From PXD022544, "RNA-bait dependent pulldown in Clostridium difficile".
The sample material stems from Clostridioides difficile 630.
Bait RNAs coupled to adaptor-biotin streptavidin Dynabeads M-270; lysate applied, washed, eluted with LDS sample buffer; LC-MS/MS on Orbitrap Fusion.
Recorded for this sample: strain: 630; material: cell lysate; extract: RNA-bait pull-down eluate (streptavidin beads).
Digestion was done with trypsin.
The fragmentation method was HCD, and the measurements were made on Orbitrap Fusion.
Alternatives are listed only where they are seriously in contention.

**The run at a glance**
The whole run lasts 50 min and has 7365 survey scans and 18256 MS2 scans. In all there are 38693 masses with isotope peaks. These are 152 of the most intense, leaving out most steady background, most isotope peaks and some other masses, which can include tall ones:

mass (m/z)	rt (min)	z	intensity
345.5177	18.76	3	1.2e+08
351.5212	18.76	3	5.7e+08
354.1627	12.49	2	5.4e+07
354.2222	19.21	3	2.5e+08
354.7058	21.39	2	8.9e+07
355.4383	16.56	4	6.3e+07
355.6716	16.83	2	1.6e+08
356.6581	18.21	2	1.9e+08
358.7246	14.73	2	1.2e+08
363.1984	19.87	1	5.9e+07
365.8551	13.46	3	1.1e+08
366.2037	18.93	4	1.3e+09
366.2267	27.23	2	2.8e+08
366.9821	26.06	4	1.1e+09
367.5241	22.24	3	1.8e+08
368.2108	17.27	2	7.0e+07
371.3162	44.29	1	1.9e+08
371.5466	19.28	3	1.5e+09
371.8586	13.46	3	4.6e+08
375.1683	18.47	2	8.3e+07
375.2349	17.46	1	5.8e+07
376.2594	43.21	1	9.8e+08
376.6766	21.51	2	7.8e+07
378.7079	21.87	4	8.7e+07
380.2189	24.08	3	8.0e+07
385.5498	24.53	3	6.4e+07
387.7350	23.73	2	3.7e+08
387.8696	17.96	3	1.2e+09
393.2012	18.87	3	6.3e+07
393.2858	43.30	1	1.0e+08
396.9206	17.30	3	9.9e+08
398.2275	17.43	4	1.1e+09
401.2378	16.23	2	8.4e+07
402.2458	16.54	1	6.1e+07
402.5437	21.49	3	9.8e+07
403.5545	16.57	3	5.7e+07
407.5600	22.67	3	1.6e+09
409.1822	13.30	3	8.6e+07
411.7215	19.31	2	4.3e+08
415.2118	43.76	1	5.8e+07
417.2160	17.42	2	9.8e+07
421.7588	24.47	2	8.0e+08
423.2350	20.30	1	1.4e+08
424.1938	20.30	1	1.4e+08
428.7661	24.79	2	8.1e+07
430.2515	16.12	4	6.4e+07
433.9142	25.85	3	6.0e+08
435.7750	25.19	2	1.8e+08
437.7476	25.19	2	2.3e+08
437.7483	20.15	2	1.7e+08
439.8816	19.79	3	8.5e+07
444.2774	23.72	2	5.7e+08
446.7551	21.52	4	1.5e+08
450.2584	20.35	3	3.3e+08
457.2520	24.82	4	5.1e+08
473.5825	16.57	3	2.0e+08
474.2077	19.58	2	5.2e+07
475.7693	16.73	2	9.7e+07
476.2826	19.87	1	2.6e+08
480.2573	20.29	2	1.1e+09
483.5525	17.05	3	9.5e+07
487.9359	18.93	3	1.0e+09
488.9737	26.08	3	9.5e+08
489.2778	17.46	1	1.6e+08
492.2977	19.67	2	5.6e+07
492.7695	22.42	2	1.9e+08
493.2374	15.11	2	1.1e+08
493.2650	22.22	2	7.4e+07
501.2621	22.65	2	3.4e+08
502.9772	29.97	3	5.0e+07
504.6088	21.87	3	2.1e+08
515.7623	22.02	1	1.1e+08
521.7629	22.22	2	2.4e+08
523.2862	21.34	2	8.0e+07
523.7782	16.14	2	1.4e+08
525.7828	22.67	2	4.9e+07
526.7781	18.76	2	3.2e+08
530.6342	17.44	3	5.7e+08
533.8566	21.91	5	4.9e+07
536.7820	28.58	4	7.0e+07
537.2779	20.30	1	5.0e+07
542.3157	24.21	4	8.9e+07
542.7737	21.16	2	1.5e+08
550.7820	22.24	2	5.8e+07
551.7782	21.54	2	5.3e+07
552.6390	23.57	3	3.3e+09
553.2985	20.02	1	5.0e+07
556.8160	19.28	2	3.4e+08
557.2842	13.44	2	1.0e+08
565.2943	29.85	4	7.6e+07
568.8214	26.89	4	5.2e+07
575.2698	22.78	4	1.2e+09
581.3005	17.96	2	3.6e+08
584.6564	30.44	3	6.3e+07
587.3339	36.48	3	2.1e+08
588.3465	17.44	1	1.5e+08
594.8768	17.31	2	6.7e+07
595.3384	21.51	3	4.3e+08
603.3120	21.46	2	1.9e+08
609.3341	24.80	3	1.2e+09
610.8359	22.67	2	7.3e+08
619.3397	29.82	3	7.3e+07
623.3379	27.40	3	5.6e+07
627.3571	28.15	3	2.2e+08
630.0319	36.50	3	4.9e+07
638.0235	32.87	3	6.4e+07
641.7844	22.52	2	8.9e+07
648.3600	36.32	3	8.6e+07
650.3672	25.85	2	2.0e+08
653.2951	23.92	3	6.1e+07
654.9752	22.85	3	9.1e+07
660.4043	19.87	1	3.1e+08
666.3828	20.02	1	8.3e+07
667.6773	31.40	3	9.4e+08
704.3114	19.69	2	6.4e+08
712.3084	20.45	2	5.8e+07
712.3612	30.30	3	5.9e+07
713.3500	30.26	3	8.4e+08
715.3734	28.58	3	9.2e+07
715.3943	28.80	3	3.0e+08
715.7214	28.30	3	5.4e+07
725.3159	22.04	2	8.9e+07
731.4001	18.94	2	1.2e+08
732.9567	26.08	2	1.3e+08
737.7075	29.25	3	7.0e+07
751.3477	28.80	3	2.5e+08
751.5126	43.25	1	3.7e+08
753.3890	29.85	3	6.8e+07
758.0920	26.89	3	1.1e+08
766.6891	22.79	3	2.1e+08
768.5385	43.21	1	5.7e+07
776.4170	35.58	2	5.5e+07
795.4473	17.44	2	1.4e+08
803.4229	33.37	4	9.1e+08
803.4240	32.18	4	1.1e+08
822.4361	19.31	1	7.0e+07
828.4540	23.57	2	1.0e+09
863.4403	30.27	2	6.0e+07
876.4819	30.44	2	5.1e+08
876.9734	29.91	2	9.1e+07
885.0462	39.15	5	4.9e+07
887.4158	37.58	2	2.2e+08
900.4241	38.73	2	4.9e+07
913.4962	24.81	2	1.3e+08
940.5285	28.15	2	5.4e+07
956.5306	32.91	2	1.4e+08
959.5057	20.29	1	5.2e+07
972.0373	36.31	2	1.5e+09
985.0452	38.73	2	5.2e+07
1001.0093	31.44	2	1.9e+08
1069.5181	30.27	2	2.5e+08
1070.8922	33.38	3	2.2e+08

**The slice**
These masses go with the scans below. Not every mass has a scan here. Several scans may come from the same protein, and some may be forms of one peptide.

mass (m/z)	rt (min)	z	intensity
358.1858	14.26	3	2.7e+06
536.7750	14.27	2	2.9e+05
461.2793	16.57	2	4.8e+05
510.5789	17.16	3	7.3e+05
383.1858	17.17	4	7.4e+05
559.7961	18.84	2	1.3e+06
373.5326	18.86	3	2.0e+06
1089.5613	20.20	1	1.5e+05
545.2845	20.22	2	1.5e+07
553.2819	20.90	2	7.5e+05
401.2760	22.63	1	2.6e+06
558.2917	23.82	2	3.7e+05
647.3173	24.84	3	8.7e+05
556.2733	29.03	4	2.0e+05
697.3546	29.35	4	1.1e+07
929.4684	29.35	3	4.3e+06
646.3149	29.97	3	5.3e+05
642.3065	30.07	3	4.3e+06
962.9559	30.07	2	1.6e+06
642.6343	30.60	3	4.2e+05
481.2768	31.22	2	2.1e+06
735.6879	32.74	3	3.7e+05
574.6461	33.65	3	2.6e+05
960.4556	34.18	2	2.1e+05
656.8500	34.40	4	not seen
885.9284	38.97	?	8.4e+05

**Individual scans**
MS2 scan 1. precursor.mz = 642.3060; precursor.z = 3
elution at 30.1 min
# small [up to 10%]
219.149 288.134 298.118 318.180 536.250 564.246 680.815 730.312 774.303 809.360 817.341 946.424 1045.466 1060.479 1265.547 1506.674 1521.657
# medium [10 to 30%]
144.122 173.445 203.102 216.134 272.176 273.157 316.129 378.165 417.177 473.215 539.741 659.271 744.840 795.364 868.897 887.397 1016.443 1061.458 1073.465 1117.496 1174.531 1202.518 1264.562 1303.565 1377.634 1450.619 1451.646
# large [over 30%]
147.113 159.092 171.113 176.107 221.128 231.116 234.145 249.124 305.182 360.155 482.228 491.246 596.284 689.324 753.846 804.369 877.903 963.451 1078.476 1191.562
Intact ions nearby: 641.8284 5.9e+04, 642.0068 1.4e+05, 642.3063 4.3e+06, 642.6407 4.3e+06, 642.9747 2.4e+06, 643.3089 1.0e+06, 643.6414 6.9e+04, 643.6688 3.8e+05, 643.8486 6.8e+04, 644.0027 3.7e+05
Potential peptides:
- AVFTEWLDSRNDGEASK | 0.99
From: Pyruvate:ferredoxin oxidoreductase (pfo, Q183B6)
Marked peaks:
y(1)	147.113
W immonium	159.092
b(2)	171.113
y(2)-H2O	216.134
int(FT-CO)	221.128
y(2)	234.145
int(FT)	249.124
int(EW-CO)	288.134
int(EW-H2O)	298.118
y(3)	305.182
int(EW)	316.129
b(3)	318.180
int(FTE-H2O)	360.155
int(FTE)	378.165
int(TEW)	417.177
y(9)++	482.228
y(5)	491.246
y(10)++	539.741
int(FTEW)	564.246
y(11)++	596.284
y(12)-NH3++	680.815
y(12)++	689.324
y(13)-H2O++	744.840
y(13)++	753.846
y(14)-H2O++	795.364
y(14)++	804.369
y(15)-H2O++	868.897
y(15)++	877.903
y(9)-NH3	946.424
y(9)	963.451
y(10)-NH3	1061.458
y(10)	1078.476
y(11)-NH3	1174.531
y(11)	1191.562
y(12)	1377.634
y(13)	1506.674

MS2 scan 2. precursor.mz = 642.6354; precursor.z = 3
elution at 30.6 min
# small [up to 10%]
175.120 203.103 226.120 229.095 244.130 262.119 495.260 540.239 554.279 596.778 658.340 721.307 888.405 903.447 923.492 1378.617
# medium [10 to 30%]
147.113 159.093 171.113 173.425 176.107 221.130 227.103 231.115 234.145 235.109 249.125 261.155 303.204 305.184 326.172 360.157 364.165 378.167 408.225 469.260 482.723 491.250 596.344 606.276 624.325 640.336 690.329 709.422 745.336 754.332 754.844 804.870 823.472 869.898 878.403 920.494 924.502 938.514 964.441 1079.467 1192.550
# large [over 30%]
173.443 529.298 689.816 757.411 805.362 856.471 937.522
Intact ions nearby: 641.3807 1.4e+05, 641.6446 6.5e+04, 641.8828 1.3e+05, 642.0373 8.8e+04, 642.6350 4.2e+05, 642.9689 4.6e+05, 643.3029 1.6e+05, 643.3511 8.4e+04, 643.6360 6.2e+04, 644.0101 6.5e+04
Against scan 1, this peptide measures about 0.99 Da heavier. Shared peaks include scan 1's b(2), y(1), y(2), y(3) and y(5). Shifted by that mass, divided by the ion's charge: that scan's y(9) to 964.441, y(9)++ to 482.723, y(10) to 1079.467, y(10)++ to 540.239, y(11) to 1192.550.
Potential peptides:
- AVFTEWLDSRN[Deamidated]DGEASK | 0.98
From: Pyruvate:ferredoxin oxidoreductase (pfo, Q183B6)
Marked peaks:
y(1)	147.113
W immonium	159.093
b(2)	171.113
y(2)	234.145
y(3)	305.184
int(FTE-H2O)	360.157
int(FTE)	378.167
y(9)++	482.723
y(5)	491.250
y(10)++	540.239
y(11)++	596.778
y(6)	606.276
y(12)++	689.816
y(7)	721.307
y(13)-H2O++	745.336
y(13)++	754.332
y(14)++	804.870
y(15)-NH3++	869.898
y(15)++	878.403
y(9)	964.441
y(10)	1079.467
y(11)	1192.550
y(12)	1378.617

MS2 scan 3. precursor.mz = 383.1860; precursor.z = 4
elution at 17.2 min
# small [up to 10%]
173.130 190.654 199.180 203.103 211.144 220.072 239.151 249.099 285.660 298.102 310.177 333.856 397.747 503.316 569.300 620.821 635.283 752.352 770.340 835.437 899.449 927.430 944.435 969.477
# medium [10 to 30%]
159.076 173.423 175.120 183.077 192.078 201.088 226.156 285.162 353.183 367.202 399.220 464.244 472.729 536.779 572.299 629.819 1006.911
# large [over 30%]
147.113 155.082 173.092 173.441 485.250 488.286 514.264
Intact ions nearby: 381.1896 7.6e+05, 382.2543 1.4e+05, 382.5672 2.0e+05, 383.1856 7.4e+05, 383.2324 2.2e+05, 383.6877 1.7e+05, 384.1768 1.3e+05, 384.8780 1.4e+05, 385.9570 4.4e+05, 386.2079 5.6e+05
Potential peptides:
- AEADAKERYEGYK | 0.99
From: Pyruvate:ferredoxin oxidoreductase (pfo, Q183B6)
Marked peaks:
y(1)	147.113
a(2)	173.092
b(2)-H2O	183.077
b(2)	201.088
y(2)	310.177
y(3)	367.202
y(7)++	472.729
y(8)++	536.779
y(9)++	572.299
y(10)++	629.819
y(7)-NH3	927.430
y(7)	944.435

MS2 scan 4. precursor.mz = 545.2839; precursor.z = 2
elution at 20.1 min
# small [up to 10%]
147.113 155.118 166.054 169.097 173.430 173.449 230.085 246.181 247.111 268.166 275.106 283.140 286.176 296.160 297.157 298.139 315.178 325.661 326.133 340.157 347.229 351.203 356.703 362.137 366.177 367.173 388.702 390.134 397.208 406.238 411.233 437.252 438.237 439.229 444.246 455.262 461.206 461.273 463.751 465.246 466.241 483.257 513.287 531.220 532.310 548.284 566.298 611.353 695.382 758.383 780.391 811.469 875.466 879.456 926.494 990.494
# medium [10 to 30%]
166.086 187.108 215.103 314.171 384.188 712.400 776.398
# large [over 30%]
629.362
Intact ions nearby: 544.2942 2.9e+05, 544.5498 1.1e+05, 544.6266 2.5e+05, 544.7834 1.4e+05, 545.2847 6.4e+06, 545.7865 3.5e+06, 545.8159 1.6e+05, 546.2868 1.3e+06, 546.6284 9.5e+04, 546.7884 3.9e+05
Potential peptides:
- VDVM[Oxidation]PANTVK | 0.99
From: Pyruvate:ferredoxin oxidoreductase (pfo, Q183B6)
Marked peaks:
y(1)	147.113
int(PA)	169.097
a(2)	187.108
b(2)	215.103
y(2)	246.181
int(VM[Oxidation])	247.111
int(PAN)	283.140
a(3)	286.176
b(3)-H2O	296.160
b(3)	314.171
y(3)	347.229
y(7)-CH4SO++	356.703
int(DVM[Oxidation])	362.137
int(PANT)	384.188
y(7)++	388.702
b(4)-CH4SO	397.208
y(8)-CH4SO++	406.238
y(8)++	438.237
y(4)-NH3	444.246
b(4)	461.206
y(4)	461.273
int(PANTV)	483.257
parent-CH4SO++	513.287
y(5)	532.310
y(6)-H2O	611.353
y(6)	629.362
y(7)-CH4SO	712.400
y(7)-H2O	758.383
y(7)	776.398
b(8)-CH4SO	780.391
y(8)-CH4SO	811.469
y(8)	875.466
b(9)-CH4SO	879.456
y(9)-CH4SO	926.494
y(9)	990.494

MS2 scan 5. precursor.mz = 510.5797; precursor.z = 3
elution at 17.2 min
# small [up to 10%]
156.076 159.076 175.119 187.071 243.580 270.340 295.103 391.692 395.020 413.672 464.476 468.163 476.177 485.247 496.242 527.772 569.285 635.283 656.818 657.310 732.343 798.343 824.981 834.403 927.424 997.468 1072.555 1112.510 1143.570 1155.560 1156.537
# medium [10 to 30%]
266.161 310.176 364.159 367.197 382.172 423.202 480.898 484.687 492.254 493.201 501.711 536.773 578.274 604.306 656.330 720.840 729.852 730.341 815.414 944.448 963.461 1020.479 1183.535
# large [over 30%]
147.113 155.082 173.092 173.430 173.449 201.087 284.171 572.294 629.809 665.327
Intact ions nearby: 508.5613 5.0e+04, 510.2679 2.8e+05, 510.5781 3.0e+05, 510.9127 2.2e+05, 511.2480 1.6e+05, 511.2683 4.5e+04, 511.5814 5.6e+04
Same neutral mass as scan 3, in a different charge state and at about the same time. The peaks in common include that scan's b(2), y(1), y(2), y(3), y(7), y(8)++, y(9)++ and y(10)++.
Potential peptides:
- AEADAKERYEGYK | 0.99
From: Pyruvate:ferredoxin oxidoreductase (pfo, Q183B6)
Marked peaks:
y(1)	147.113
int(AD-CO)	159.076
a(2)	173.092
int(AD)	187.071
b(2)	201.087
y(2)	310.176
y(3)	367.197
y(4)	496.242
y(8)-H2O++	527.772
y(8)++	536.773
y(9)++	572.294
y(10)++	629.809
y(11)-H2O++	656.330
y(11)-NH3++	656.818
y(11)++	665.327
y(12)-H2O++	720.840
y(12)++	729.852
y(6)	815.414
y(7)-NH3	927.424
y(7)	944.448
y(8)	1072.555
y(9)	1143.570

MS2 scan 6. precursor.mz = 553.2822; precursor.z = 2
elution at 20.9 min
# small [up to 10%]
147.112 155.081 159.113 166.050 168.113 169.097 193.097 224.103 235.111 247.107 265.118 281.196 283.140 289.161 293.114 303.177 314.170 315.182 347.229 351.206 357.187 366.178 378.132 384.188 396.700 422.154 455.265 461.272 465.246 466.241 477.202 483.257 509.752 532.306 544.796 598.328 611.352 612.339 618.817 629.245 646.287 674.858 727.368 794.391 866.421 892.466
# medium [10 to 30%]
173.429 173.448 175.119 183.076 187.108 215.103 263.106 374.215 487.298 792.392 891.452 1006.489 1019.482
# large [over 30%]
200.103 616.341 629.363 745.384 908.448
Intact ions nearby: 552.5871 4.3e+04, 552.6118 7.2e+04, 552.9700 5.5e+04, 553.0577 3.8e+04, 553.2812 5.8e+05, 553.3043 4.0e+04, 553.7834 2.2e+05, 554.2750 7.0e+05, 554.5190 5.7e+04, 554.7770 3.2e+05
Compared with scan 4, the neutral mass is about 16.00 Da heavier. Shared peaks include scan 4's b(2), b(3), y(1), y(3), y(4), y(5) and y(6). Moved by the same mass, divided by the ion's charge: that scan's b(4) to 477.202, y(7) to 792.392, y(7)++ to 396.700, y(8) to 891.452, y(9) to 1006.489.
Potential peptides:
- VDVM[Dioxidation]PANTVK | 0.90
From: Pyruvate:ferredoxin oxidoreductase (pfo, Q183B6)
Marked peaks:
y(1)	147.112
a(2)	187.108
b(2)	215.103
int(PAN)	283.140
b(3)	314.170
y(6)++	315.182
y(3)	347.229
int(DVM[Dioxidation])	378.132
int(PANT)	384.188
y(7)++	396.700
y(4)	461.272
b(4)	477.202
int(PANTV)	483.257
y(5)	532.306
y(6)-H2O	611.352
y(6)-NH3	612.339
y(6)	629.363
y(7)	792.392
y(8)	891.452
y(9)	1006.489

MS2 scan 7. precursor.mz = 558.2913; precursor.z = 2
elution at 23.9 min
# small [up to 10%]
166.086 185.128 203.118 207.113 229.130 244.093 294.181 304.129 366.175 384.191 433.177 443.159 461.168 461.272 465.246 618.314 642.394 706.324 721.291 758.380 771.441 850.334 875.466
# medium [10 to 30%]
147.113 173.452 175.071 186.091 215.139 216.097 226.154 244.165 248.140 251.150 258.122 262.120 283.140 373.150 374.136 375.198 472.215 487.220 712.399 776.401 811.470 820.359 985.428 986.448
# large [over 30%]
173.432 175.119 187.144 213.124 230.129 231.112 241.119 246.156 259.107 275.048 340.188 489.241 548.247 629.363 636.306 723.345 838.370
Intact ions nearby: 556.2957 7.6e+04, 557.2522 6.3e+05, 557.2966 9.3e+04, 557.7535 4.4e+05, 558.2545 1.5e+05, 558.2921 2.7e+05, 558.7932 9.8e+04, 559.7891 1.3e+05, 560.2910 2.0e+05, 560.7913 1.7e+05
Relative to scan 4, this peptide measures about 26.01 Da heavier. The peaks in common include that scan's y(1), y(4), y(6), y(7) and y(8). Shifted by that mass: that scan's b(2) to 241.119, b(3) to 340.188, b(4) to 487.220.
Potential peptides:
- [Delta:H(2)C(2)]-VDVM[Oxidation]PANTVK | 0.85
From: Pyruvate:ferredoxin oxidoreductase (pfo, Q183B6)
Marked peaks:
y(1)	147.113
a(2)	213.124
b(2)	241.119
b(3)	340.188
y(4)	461.272
b(4)	487.220
y(6)	629.363
y(7)-CH4SO	712.399
y(7)-H2O	758.380
y(7)	776.401
y(8)-CH4SO	811.470
y(8)	875.466

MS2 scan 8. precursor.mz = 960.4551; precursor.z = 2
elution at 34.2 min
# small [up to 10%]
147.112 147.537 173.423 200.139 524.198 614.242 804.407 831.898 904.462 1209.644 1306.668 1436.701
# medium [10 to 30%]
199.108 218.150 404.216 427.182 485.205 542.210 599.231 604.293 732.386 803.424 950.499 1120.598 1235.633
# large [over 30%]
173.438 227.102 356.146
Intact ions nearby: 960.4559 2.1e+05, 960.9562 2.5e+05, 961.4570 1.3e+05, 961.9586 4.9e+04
Potential peptides:
- [Gln->pyro-Glu]-QFPEEADGLFAKAEADAK | 0.99
From: Pyruvate:ferredoxin oxidoreductase (pfo, Q183B6)
Marked peaks:
y(1)	147.112
y(2)-H2O	200.139
y(2)	218.150
int(PEE)	356.146
y(4)	404.216
int(PEEA)	427.182
b(4)	485.205
int(PEEAD)	542.210
int(PEEADG)	599.231
y(6)	604.293
b(5)	614.242
y(7)	732.386
y(8)	803.424
y(9)	950.499
y(11)	1120.598
y(12)	1235.633
y(13)	1306.668

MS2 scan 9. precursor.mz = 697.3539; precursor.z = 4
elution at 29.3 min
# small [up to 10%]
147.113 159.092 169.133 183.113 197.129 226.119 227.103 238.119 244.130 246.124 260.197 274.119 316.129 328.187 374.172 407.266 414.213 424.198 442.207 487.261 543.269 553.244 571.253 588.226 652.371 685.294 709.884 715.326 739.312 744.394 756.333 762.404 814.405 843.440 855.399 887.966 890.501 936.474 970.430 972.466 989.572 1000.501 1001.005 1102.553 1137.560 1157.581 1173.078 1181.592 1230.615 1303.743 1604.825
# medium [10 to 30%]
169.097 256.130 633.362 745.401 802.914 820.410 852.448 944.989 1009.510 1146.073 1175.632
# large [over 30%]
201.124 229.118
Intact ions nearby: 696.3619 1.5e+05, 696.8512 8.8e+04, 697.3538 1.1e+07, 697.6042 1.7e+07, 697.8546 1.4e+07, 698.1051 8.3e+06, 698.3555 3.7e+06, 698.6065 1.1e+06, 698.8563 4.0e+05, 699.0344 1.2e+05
Potential peptides:
- VEVPASWENAVDADKGEVKEPEFIK | 0.99
From: Pyruvate:ferredoxin oxidoreductase (pfo, Q183B6)
Marked peaks:
y(1)	147.113
W immonium	159.092
int(PA)	169.097
int(VP-CO)	169.133
int(VP)	197.129
a(2)	201.124
int(EP)	227.103
b(2)	229.118
int(PAS-H2O)	238.119
int(DK)	244.130
int(SW-CO)	246.124
int(PAS)	256.130
y(2)	260.197
int(SW)	274.119
int(WE)	316.129
b(3)	328.187
int(PEF)	374.172
y(3)	407.266
int(PASW)	442.207
int(PASWE)	571.253
y(5)	633.362
y(11)++	652.371
int(PASWEN)	685.294
y(12)++	709.884
y(6)-H2O	744.394
y(13)++	745.401
y(6)	762.404
y(14)++	802.914
y(22)+++	820.410
y(15)-H2O++	843.440
y(15)++	852.448
y(16)++	887.966
y(7)	890.501
y(17)-NH3++	936.474
y(17)++	944.989
y(8)	989.572
y(18)-H2O++	1000.501
y(18)-NH3++	1001.005
y(18)++	1009.510
y(19)++	1102.553
y(20)-NH3++	1137.560
y(20)++	1146.073
y(21)-NH3++	1173.078
y(10)	1175.632
y(21)++	1181.592
y(11)	1303.743
y(14)	1604.825

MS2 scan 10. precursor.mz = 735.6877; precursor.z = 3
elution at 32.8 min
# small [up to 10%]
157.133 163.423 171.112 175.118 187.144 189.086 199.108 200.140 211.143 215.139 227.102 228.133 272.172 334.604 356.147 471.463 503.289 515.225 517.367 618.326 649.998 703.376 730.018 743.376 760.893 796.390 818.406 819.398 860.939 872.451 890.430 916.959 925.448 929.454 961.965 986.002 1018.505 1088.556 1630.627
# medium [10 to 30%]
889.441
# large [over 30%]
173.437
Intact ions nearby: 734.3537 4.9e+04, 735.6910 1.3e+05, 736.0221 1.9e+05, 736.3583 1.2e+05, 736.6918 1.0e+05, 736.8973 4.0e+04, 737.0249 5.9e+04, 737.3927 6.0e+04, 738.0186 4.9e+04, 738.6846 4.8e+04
Compared with scan 8, this peptide measures about 285.15 Da heavier. Shifted by that mass: that scan's y(2) to 503.289 (y(4) here), y(6) to 889.441 (y(8) here), y(8) to 1088.556 (y(10) here).
Potential peptides:
- [Gln->pyro-Glu]-QFPEEADGLFAKAEADAKER | 0.99
From: Pyruvate:ferredoxin oxidoreductase (pfo, Q183B6)
Marked peaks:
y(1)	175.118
int(PEE)	356.147
y(4)	503.289
y(5)	618.326
y(13)++	703.376
parent-NH3+++	730.018
y(14)++	760.893
y(7)	818.406
y(16)++	860.939
y(8)	889.441
y(17)++	925.448
y(10)	1088.556

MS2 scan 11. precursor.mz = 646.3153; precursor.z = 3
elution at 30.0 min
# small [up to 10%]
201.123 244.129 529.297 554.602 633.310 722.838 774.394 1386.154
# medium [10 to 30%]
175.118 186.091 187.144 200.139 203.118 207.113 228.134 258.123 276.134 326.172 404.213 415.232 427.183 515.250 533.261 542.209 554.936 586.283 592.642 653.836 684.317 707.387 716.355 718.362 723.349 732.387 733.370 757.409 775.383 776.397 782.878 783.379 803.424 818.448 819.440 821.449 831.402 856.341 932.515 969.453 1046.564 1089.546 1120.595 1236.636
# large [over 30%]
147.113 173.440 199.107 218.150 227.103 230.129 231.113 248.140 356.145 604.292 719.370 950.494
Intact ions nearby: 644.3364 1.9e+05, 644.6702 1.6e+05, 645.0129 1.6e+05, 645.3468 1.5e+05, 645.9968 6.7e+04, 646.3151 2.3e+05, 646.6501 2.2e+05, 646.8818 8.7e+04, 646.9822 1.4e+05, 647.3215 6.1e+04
Compared with scan 8, this peptide measures about 17.03 Da heavier. Recurring here: that scan's y(1), y(2), y(4), y(6), y(7), y(8), y(9) and y(11).
Potential peptides:
- QFPEEADGLFAKAEADAK | 0.99
From: Pyruvate:ferredoxin oxidoreductase (pfo, Q183B6)
Marked peaks:
y(1)	147.113
y(2)-H2O	200.139
y(2)-NH3	201.123
y(2)	218.150
a(2)	248.140
b(2)-H2O	258.123
b(2)	276.134
int(PEE)	356.145
y(4)	404.213
int(PEEA)	427.183
y(5)-H2O	515.250
y(5)	533.261
int(PEEAD)	542.209
y(16)+++	554.602
y(16)+++ isotope	554.936
y(6)-H2O	586.283
y(6)	604.292
y(13)++	653.836
y(14)++	718.362
y(7)	732.387
y(15)++	782.878
y(15)++ isotope	783.379
y(8)	803.424
y(16)++	831.402
b(8)-H2O	856.341
y(9)	950.494
y(11)	1120.595

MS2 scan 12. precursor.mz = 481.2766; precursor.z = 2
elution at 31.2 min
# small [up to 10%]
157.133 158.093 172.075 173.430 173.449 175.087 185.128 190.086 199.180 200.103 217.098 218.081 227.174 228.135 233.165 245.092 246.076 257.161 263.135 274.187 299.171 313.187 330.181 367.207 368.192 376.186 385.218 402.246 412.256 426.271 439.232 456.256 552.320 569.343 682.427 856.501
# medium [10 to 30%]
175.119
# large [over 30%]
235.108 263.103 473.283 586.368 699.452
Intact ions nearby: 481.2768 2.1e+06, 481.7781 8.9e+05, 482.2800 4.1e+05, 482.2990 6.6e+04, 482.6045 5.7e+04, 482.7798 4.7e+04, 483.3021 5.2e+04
Potential peptides:
- DFILAQVR | 0.99
From: Pyruvate:ferredoxin oxidoreductase (pfo, Q183B6)
Marked peaks:
int(LA-CO)	157.133
y(1)-NH3	158.093
y(1)	175.119
int(LA)	185.128
int(IL-CO)	199.180
int(AQ)	200.103
int(IL)	227.174
int(QV)	228.135
a(2)	235.108
b(2)-H2O	245.092
y(2)-NH3	257.161
b(2)	263.103
y(2)	274.187
int(AQV)	299.171
int(LAQ)	313.187
b(3)	376.186
y(3)-NH3	385.218
y(3)	402.246
int(LAQV)	412.256
int(ILAQ)	426.271
y(4)-NH3	456.256
y(4)	473.283
y(5)-NH3	569.343
y(5)	586.368
y(6)-NH3	682.427
y(6)	699.452

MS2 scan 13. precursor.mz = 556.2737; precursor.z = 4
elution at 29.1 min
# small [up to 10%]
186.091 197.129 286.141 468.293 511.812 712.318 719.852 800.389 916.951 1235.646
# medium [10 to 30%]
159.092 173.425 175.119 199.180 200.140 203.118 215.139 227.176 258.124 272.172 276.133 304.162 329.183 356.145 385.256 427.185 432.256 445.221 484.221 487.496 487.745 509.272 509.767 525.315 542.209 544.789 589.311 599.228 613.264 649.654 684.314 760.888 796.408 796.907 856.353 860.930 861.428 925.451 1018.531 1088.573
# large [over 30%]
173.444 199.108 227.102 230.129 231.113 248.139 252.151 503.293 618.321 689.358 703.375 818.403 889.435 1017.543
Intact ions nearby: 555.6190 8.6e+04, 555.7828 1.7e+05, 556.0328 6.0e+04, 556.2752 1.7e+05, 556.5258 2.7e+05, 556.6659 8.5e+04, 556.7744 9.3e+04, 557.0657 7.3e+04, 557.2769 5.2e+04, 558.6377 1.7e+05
Compared with scan 10, the neutral mass is about 17.02 Da heavier. The peaks in common include that scan's y(5), y(7), y(8), y(10), y(13)++, y(14)++, y(16)++ and y(17)++.
Potential peptides:
- QFPEEADGLFAKAEADAKER | 0.99
From: Pyruvate:ferredoxin oxidoreductase (pfo, Q183B6)
Marked peaks:
y(1)	175.119
int(PE-CO)	199.108
int(AK)	200.140
int(PE)	227.102
a(2)	248.139
y(4)++	252.151
b(2)-H2O	258.124
b(2)	276.133
int(DGL)	286.141
y(2)	304.162
int(KAE)	329.183
int(PEE)	356.145
int(PEEA)	427.185
y(3)	432.256
y(8)++	445.221
b(4)-H2O	484.221
y(18)++++	487.496
y(18)++++ isotope	487.745
y(4)	503.293
y(9)++	509.272
int(PEEAD)	542.209
y(10)++	544.789
int(PEEADG)	599.228
b(5)-H2O	613.264
y(5)	618.321
y(18)+++	649.654
y(6)	689.358
y(13)++	703.375
y(14)++	760.888
y(15)++	796.408
y(15)++ isotope	796.907
y(7)-H2O	800.389
y(7)	818.403
b(8)-H2O	856.353
y(16)++	860.930
y(16)++ isotope	861.428
y(8)	889.435
y(17)++	925.451
y(10)	1088.573
y(11)	1235.646

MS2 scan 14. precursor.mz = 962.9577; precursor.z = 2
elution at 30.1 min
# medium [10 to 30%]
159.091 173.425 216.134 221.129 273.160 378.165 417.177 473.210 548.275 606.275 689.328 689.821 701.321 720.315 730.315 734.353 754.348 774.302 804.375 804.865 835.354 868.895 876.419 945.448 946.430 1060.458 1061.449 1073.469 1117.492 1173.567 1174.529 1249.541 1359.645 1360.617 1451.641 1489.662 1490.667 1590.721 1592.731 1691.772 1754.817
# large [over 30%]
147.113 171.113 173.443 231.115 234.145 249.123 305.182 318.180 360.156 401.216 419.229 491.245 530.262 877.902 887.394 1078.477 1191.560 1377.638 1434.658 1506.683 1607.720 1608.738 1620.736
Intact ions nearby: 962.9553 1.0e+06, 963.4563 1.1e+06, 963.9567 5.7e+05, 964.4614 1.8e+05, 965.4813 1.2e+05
The same neutral mass as scan 1, at another charge and at about the same time. The peaks in common include that scan's y(5), y(10), y(11), y(12), y(12)++, y(13), y(14)++ and y(15)++.
Potential peptides:
- AVFTEWLDSRNDGEASK | 0.99
From: Pyruvate:ferredoxin oxidoreductase (pfo, Q183B6)
Marked peaks:
y(1)	147.113
W immonium	159.091
b(2)	171.113
y(2)-H2O	216.134
int(FT-CO)	221.129
int(FT-H2O)	231.115
y(2)	234.145
int(FT)	249.123
y(3)	305.182
b(3)	318.180
int(FTE-H2O)	360.156
int(FTE)	378.165
b(4)-H2O	401.216
int(TEW)	417.177
b(4)	419.229
int(DSRN)	473.210
y(5)	491.245
b(5)-H2O	530.262
b(5)	548.275
y(6)	606.275
y(12)++	689.328
y(7)	720.315
b(6)	734.353
y(14)++	804.375
y(15)-H2O++	868.895
y(8)	876.419
y(15)++	877.902
y(9)-H2O	945.448
y(9)-NH3	946.430
y(10)-H2O	1060.458
y(10)-NH3	1061.449
y(10)	1078.477
y(11)-NH3	1174.529
y(11)	1191.560
y(12)-H2O	1359.645
y(12)-NH3	1360.617
y(12)	1377.638
b(12)	1434.658
y(13)-NH3	1489.662
y(13)-NH3 isotope	1490.667
y(13)	1506.683
y(14)-NH3	1590.721
a(14)	1592.731
y(14)	1607.720
b(14)	1620.736
b(15)	1691.772
y(15)	1754.817

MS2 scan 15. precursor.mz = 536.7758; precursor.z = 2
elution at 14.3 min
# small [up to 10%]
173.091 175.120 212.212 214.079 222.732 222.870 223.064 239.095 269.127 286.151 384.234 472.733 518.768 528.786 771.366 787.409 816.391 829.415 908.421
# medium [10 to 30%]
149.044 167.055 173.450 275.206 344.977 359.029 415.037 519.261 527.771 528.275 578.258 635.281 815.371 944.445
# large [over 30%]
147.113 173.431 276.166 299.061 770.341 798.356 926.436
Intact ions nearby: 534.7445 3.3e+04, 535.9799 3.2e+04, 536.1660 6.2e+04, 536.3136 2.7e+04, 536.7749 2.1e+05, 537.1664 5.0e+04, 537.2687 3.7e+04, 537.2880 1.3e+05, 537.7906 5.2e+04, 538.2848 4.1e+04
Potential peptides:
- ERYEGYKK | 0.95
From: Pyruvate:ferredoxin oxidoreductase (pfo, Q183B6)
Marked peaks:
y(1)	147.113
b(2)-NH3	269.127
y(2)	275.206
b(2)	286.151
parent-H2O++	527.771
parent-H2O++ isotope	528.275
b(4)	578.258
b(5)	635.281
y(6)	787.409
b(6)	798.356
b(7)-H2O	908.421
b(7)	926.436

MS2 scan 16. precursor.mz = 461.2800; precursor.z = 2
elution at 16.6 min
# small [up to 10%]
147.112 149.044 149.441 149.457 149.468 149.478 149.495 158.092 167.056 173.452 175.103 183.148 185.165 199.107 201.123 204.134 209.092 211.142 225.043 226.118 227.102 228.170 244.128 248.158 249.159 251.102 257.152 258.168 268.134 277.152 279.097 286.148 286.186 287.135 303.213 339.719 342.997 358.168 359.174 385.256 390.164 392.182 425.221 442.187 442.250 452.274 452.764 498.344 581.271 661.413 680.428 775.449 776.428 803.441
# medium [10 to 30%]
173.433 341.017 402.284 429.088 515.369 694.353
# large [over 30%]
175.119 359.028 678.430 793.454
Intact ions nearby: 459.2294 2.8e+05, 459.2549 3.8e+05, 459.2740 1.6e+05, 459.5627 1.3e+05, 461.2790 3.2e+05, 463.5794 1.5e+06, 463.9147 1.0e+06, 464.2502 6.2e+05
Potential peptides:
- KDYLVKR | 0.99
From: Pyruvate:ferredoxin oxidoreductase (pfo, Q183B6)
Marked peaks:
y(1)-NH3	158.092
y(1)	175.119
b(2)-H2O	226.118
b(2)-NH3	227.102
int(VK)	228.170
b(2)	244.128
int(YL-CO)	249.159
int(DY-CO)	251.102
int(YL)	277.152
int(DY)	279.097
y(2)-NH3	286.186
y(2)	303.213
y(5)++	339.719
y(3)-NH3	385.256
b(3)-NH3	390.164
int(DYL)	392.182
y(3)	402.284
parent-H2O++	452.274
parent-NH3++	452.764
y(4)-NH3	498.344
y(4)	515.369
y(5)-NH3	661.413
y(5)	678.430
y(6)-H2O	775.449
y(6)-NH3	776.428
y(6)	793.454

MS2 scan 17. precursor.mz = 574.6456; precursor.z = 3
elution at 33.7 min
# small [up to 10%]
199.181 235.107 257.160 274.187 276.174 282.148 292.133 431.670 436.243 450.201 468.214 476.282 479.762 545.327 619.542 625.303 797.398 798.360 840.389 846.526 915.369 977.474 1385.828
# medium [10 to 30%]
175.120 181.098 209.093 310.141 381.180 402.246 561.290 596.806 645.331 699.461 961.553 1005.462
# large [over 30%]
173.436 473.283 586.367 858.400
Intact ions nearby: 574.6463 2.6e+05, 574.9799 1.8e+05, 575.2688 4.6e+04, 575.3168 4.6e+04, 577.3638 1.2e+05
Compared with scan 12, this peptide measures about 760.38 Da heavier. The peaks in common include scan 12's y(1), y(2), y(3), y(4), y(5) and y(6).
Potential peptides:
- EPTASFKDFILAQVR | 0.99
From: Pyruvate:ferredoxin oxidoreductase (pfo, Q183B6)
Marked peaks:
y(1)	175.120
b(2)-H2O	209.093
int(SF)	235.107
y(2)-NH3	257.160
y(2)	274.187
b(3)-H2O	310.141
b(4)-H2O	381.180
y(3)	402.246
b(5)-H2O	468.214
y(4)	473.283
y(9)++	545.327
y(5)	586.367
y(6)	699.461
y(7)	846.526
b(8)-H2O	858.400
y(8)	961.553
b(9)-H2O	1005.462

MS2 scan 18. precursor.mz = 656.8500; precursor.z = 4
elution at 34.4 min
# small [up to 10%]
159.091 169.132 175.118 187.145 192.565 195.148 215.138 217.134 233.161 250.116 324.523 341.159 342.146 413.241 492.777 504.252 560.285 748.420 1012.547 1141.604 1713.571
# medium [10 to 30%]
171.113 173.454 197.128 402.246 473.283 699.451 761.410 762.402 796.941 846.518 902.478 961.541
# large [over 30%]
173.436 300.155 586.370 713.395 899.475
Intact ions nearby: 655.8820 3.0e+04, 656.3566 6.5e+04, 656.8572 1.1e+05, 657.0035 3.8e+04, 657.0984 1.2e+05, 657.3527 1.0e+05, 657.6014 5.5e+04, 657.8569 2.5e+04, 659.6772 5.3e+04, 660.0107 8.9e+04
Relative to scan 17, this peptide measures about 902.46 Da heavier. Recurring here: scan 17's y(1), y(3), y(4), y(5), y(6), y(7) and y(8).
Potential peptides:
- NPFTLDSKEPTASFKDFILAQVR | 0.90
From: Pyruvate:ferredoxin oxidoreductase (pfo, Q183B6)
Marked peaks:
y(1)	175.118
b(3)-H2O	341.159
b(3)-NH3	342.146
y(3)	402.246
y(4)	473.283
y(5)	586.370
y(6)	699.451
y(13)++	748.420
y(14)++	796.941
y(7)	846.518
y(8)	961.541

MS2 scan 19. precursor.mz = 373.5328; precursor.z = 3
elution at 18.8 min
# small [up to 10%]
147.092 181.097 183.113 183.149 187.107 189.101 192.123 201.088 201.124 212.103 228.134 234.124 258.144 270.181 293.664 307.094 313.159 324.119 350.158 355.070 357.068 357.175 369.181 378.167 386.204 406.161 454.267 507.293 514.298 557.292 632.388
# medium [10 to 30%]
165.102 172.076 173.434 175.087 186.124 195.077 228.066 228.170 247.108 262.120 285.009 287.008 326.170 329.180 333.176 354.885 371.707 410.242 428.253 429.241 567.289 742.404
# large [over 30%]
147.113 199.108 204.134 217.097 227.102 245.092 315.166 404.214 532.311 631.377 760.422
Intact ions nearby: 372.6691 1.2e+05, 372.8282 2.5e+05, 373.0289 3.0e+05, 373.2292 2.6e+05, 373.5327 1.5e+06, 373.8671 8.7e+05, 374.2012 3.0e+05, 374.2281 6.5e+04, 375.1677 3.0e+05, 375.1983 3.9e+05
Potential peptides:
- FNPEVKAEGK | 0.99
From: Pyruvate:ferredoxin oxidoreductase (pfo, Q183B6)
Marked peaks:
y(1)	147.113
y(2)-H2O	186.124
y(2)-NH3	187.107
int(PE-CO)	199.108
int(AE)	201.088
y(2)	204.134
int(NP)	212.103
int(PE)	227.102
int(VK)	228.170
a(2)	234.124
b(2)-NH3	245.092
y(5)-NH3++	258.144
b(2)	262.120
y(3)-H2O	315.166
int(PEV)	326.170
int(KAE)	329.180
y(3)	333.176
y(7)-H2O++	371.707
y(4)-H2O	386.204
y(4)	404.214
int(EVKA)	428.253
y(8)++	429.241
int(PEVK)	454.267
y(5)-H2O	514.298
y(5)	532.311
y(6)	631.377
y(7)-H2O	742.404
y(7)	760.422

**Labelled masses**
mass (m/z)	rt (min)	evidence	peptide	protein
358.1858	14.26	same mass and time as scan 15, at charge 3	ERYEGYKK	pfo
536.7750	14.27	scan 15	ERYEGYKK	pfo
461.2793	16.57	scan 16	KDYLVKR	pfo
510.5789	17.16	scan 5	AEADAKERYEGYK	pfo
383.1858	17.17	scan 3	AEADAKERYEGYK	pfo
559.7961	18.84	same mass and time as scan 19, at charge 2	FNPEVKAEGK	pfo
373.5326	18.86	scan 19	FNPEVKAEGK	pfo
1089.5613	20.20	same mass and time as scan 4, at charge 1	VDVM[Oxidation]PANTVK	pfo
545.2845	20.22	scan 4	VDVM[Oxidation]PANTVK	pfo
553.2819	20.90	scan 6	VDVM[Dioxidation]PANTVK	pfo
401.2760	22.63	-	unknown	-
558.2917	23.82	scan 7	[Delta:H(2)C(2)]-VDVM[Oxidation]PANTVK	pfo
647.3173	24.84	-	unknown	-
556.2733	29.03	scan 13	QFPEEADGLFAKAEADAKER	pfo
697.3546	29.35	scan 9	VEVPASWENAVDADKGEVKEPEFIK	pfo
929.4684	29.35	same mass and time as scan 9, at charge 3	VEVPASWENAVDADKGEVKEPEFIK	pfo
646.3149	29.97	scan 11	QFPEEADGLFAKAEADAK	pfo
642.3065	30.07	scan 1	AVFTEWLDSRNDGEASK	pfo
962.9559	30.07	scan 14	AVFTEWLDSRNDGEASK	pfo
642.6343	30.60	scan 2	AVFTEWLDSRN[Deamidated]DGEASK	pfo
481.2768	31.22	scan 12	DFILAQVR	pfo
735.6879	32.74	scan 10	[Gln->pyro-Glu]-QFPEEADGLFAKAEADAKER	pfo
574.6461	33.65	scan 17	EPTASFKDFILAQVR	pfo
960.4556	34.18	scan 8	[Gln->pyro-Glu]-QFPEEADGLFAKAEADAK	pfo
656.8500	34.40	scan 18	NPFTLDSKEPTASFKDFILAQVR	pfo
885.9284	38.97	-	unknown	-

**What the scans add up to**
- Scans 1, 2, 3, 4, 5, 6, 7, 8, 9, 10, 11, 12, 13, 14, 15, 16, 17, 18 and 19: 12 peptides of Pyruvate:ferredoxin oxidoreductase (pfo, Q183B6). These scans cover residues 614-638, 791-800, 911-927, 960-966, 1112-1144 and 1151-1176 of its 1179 residues.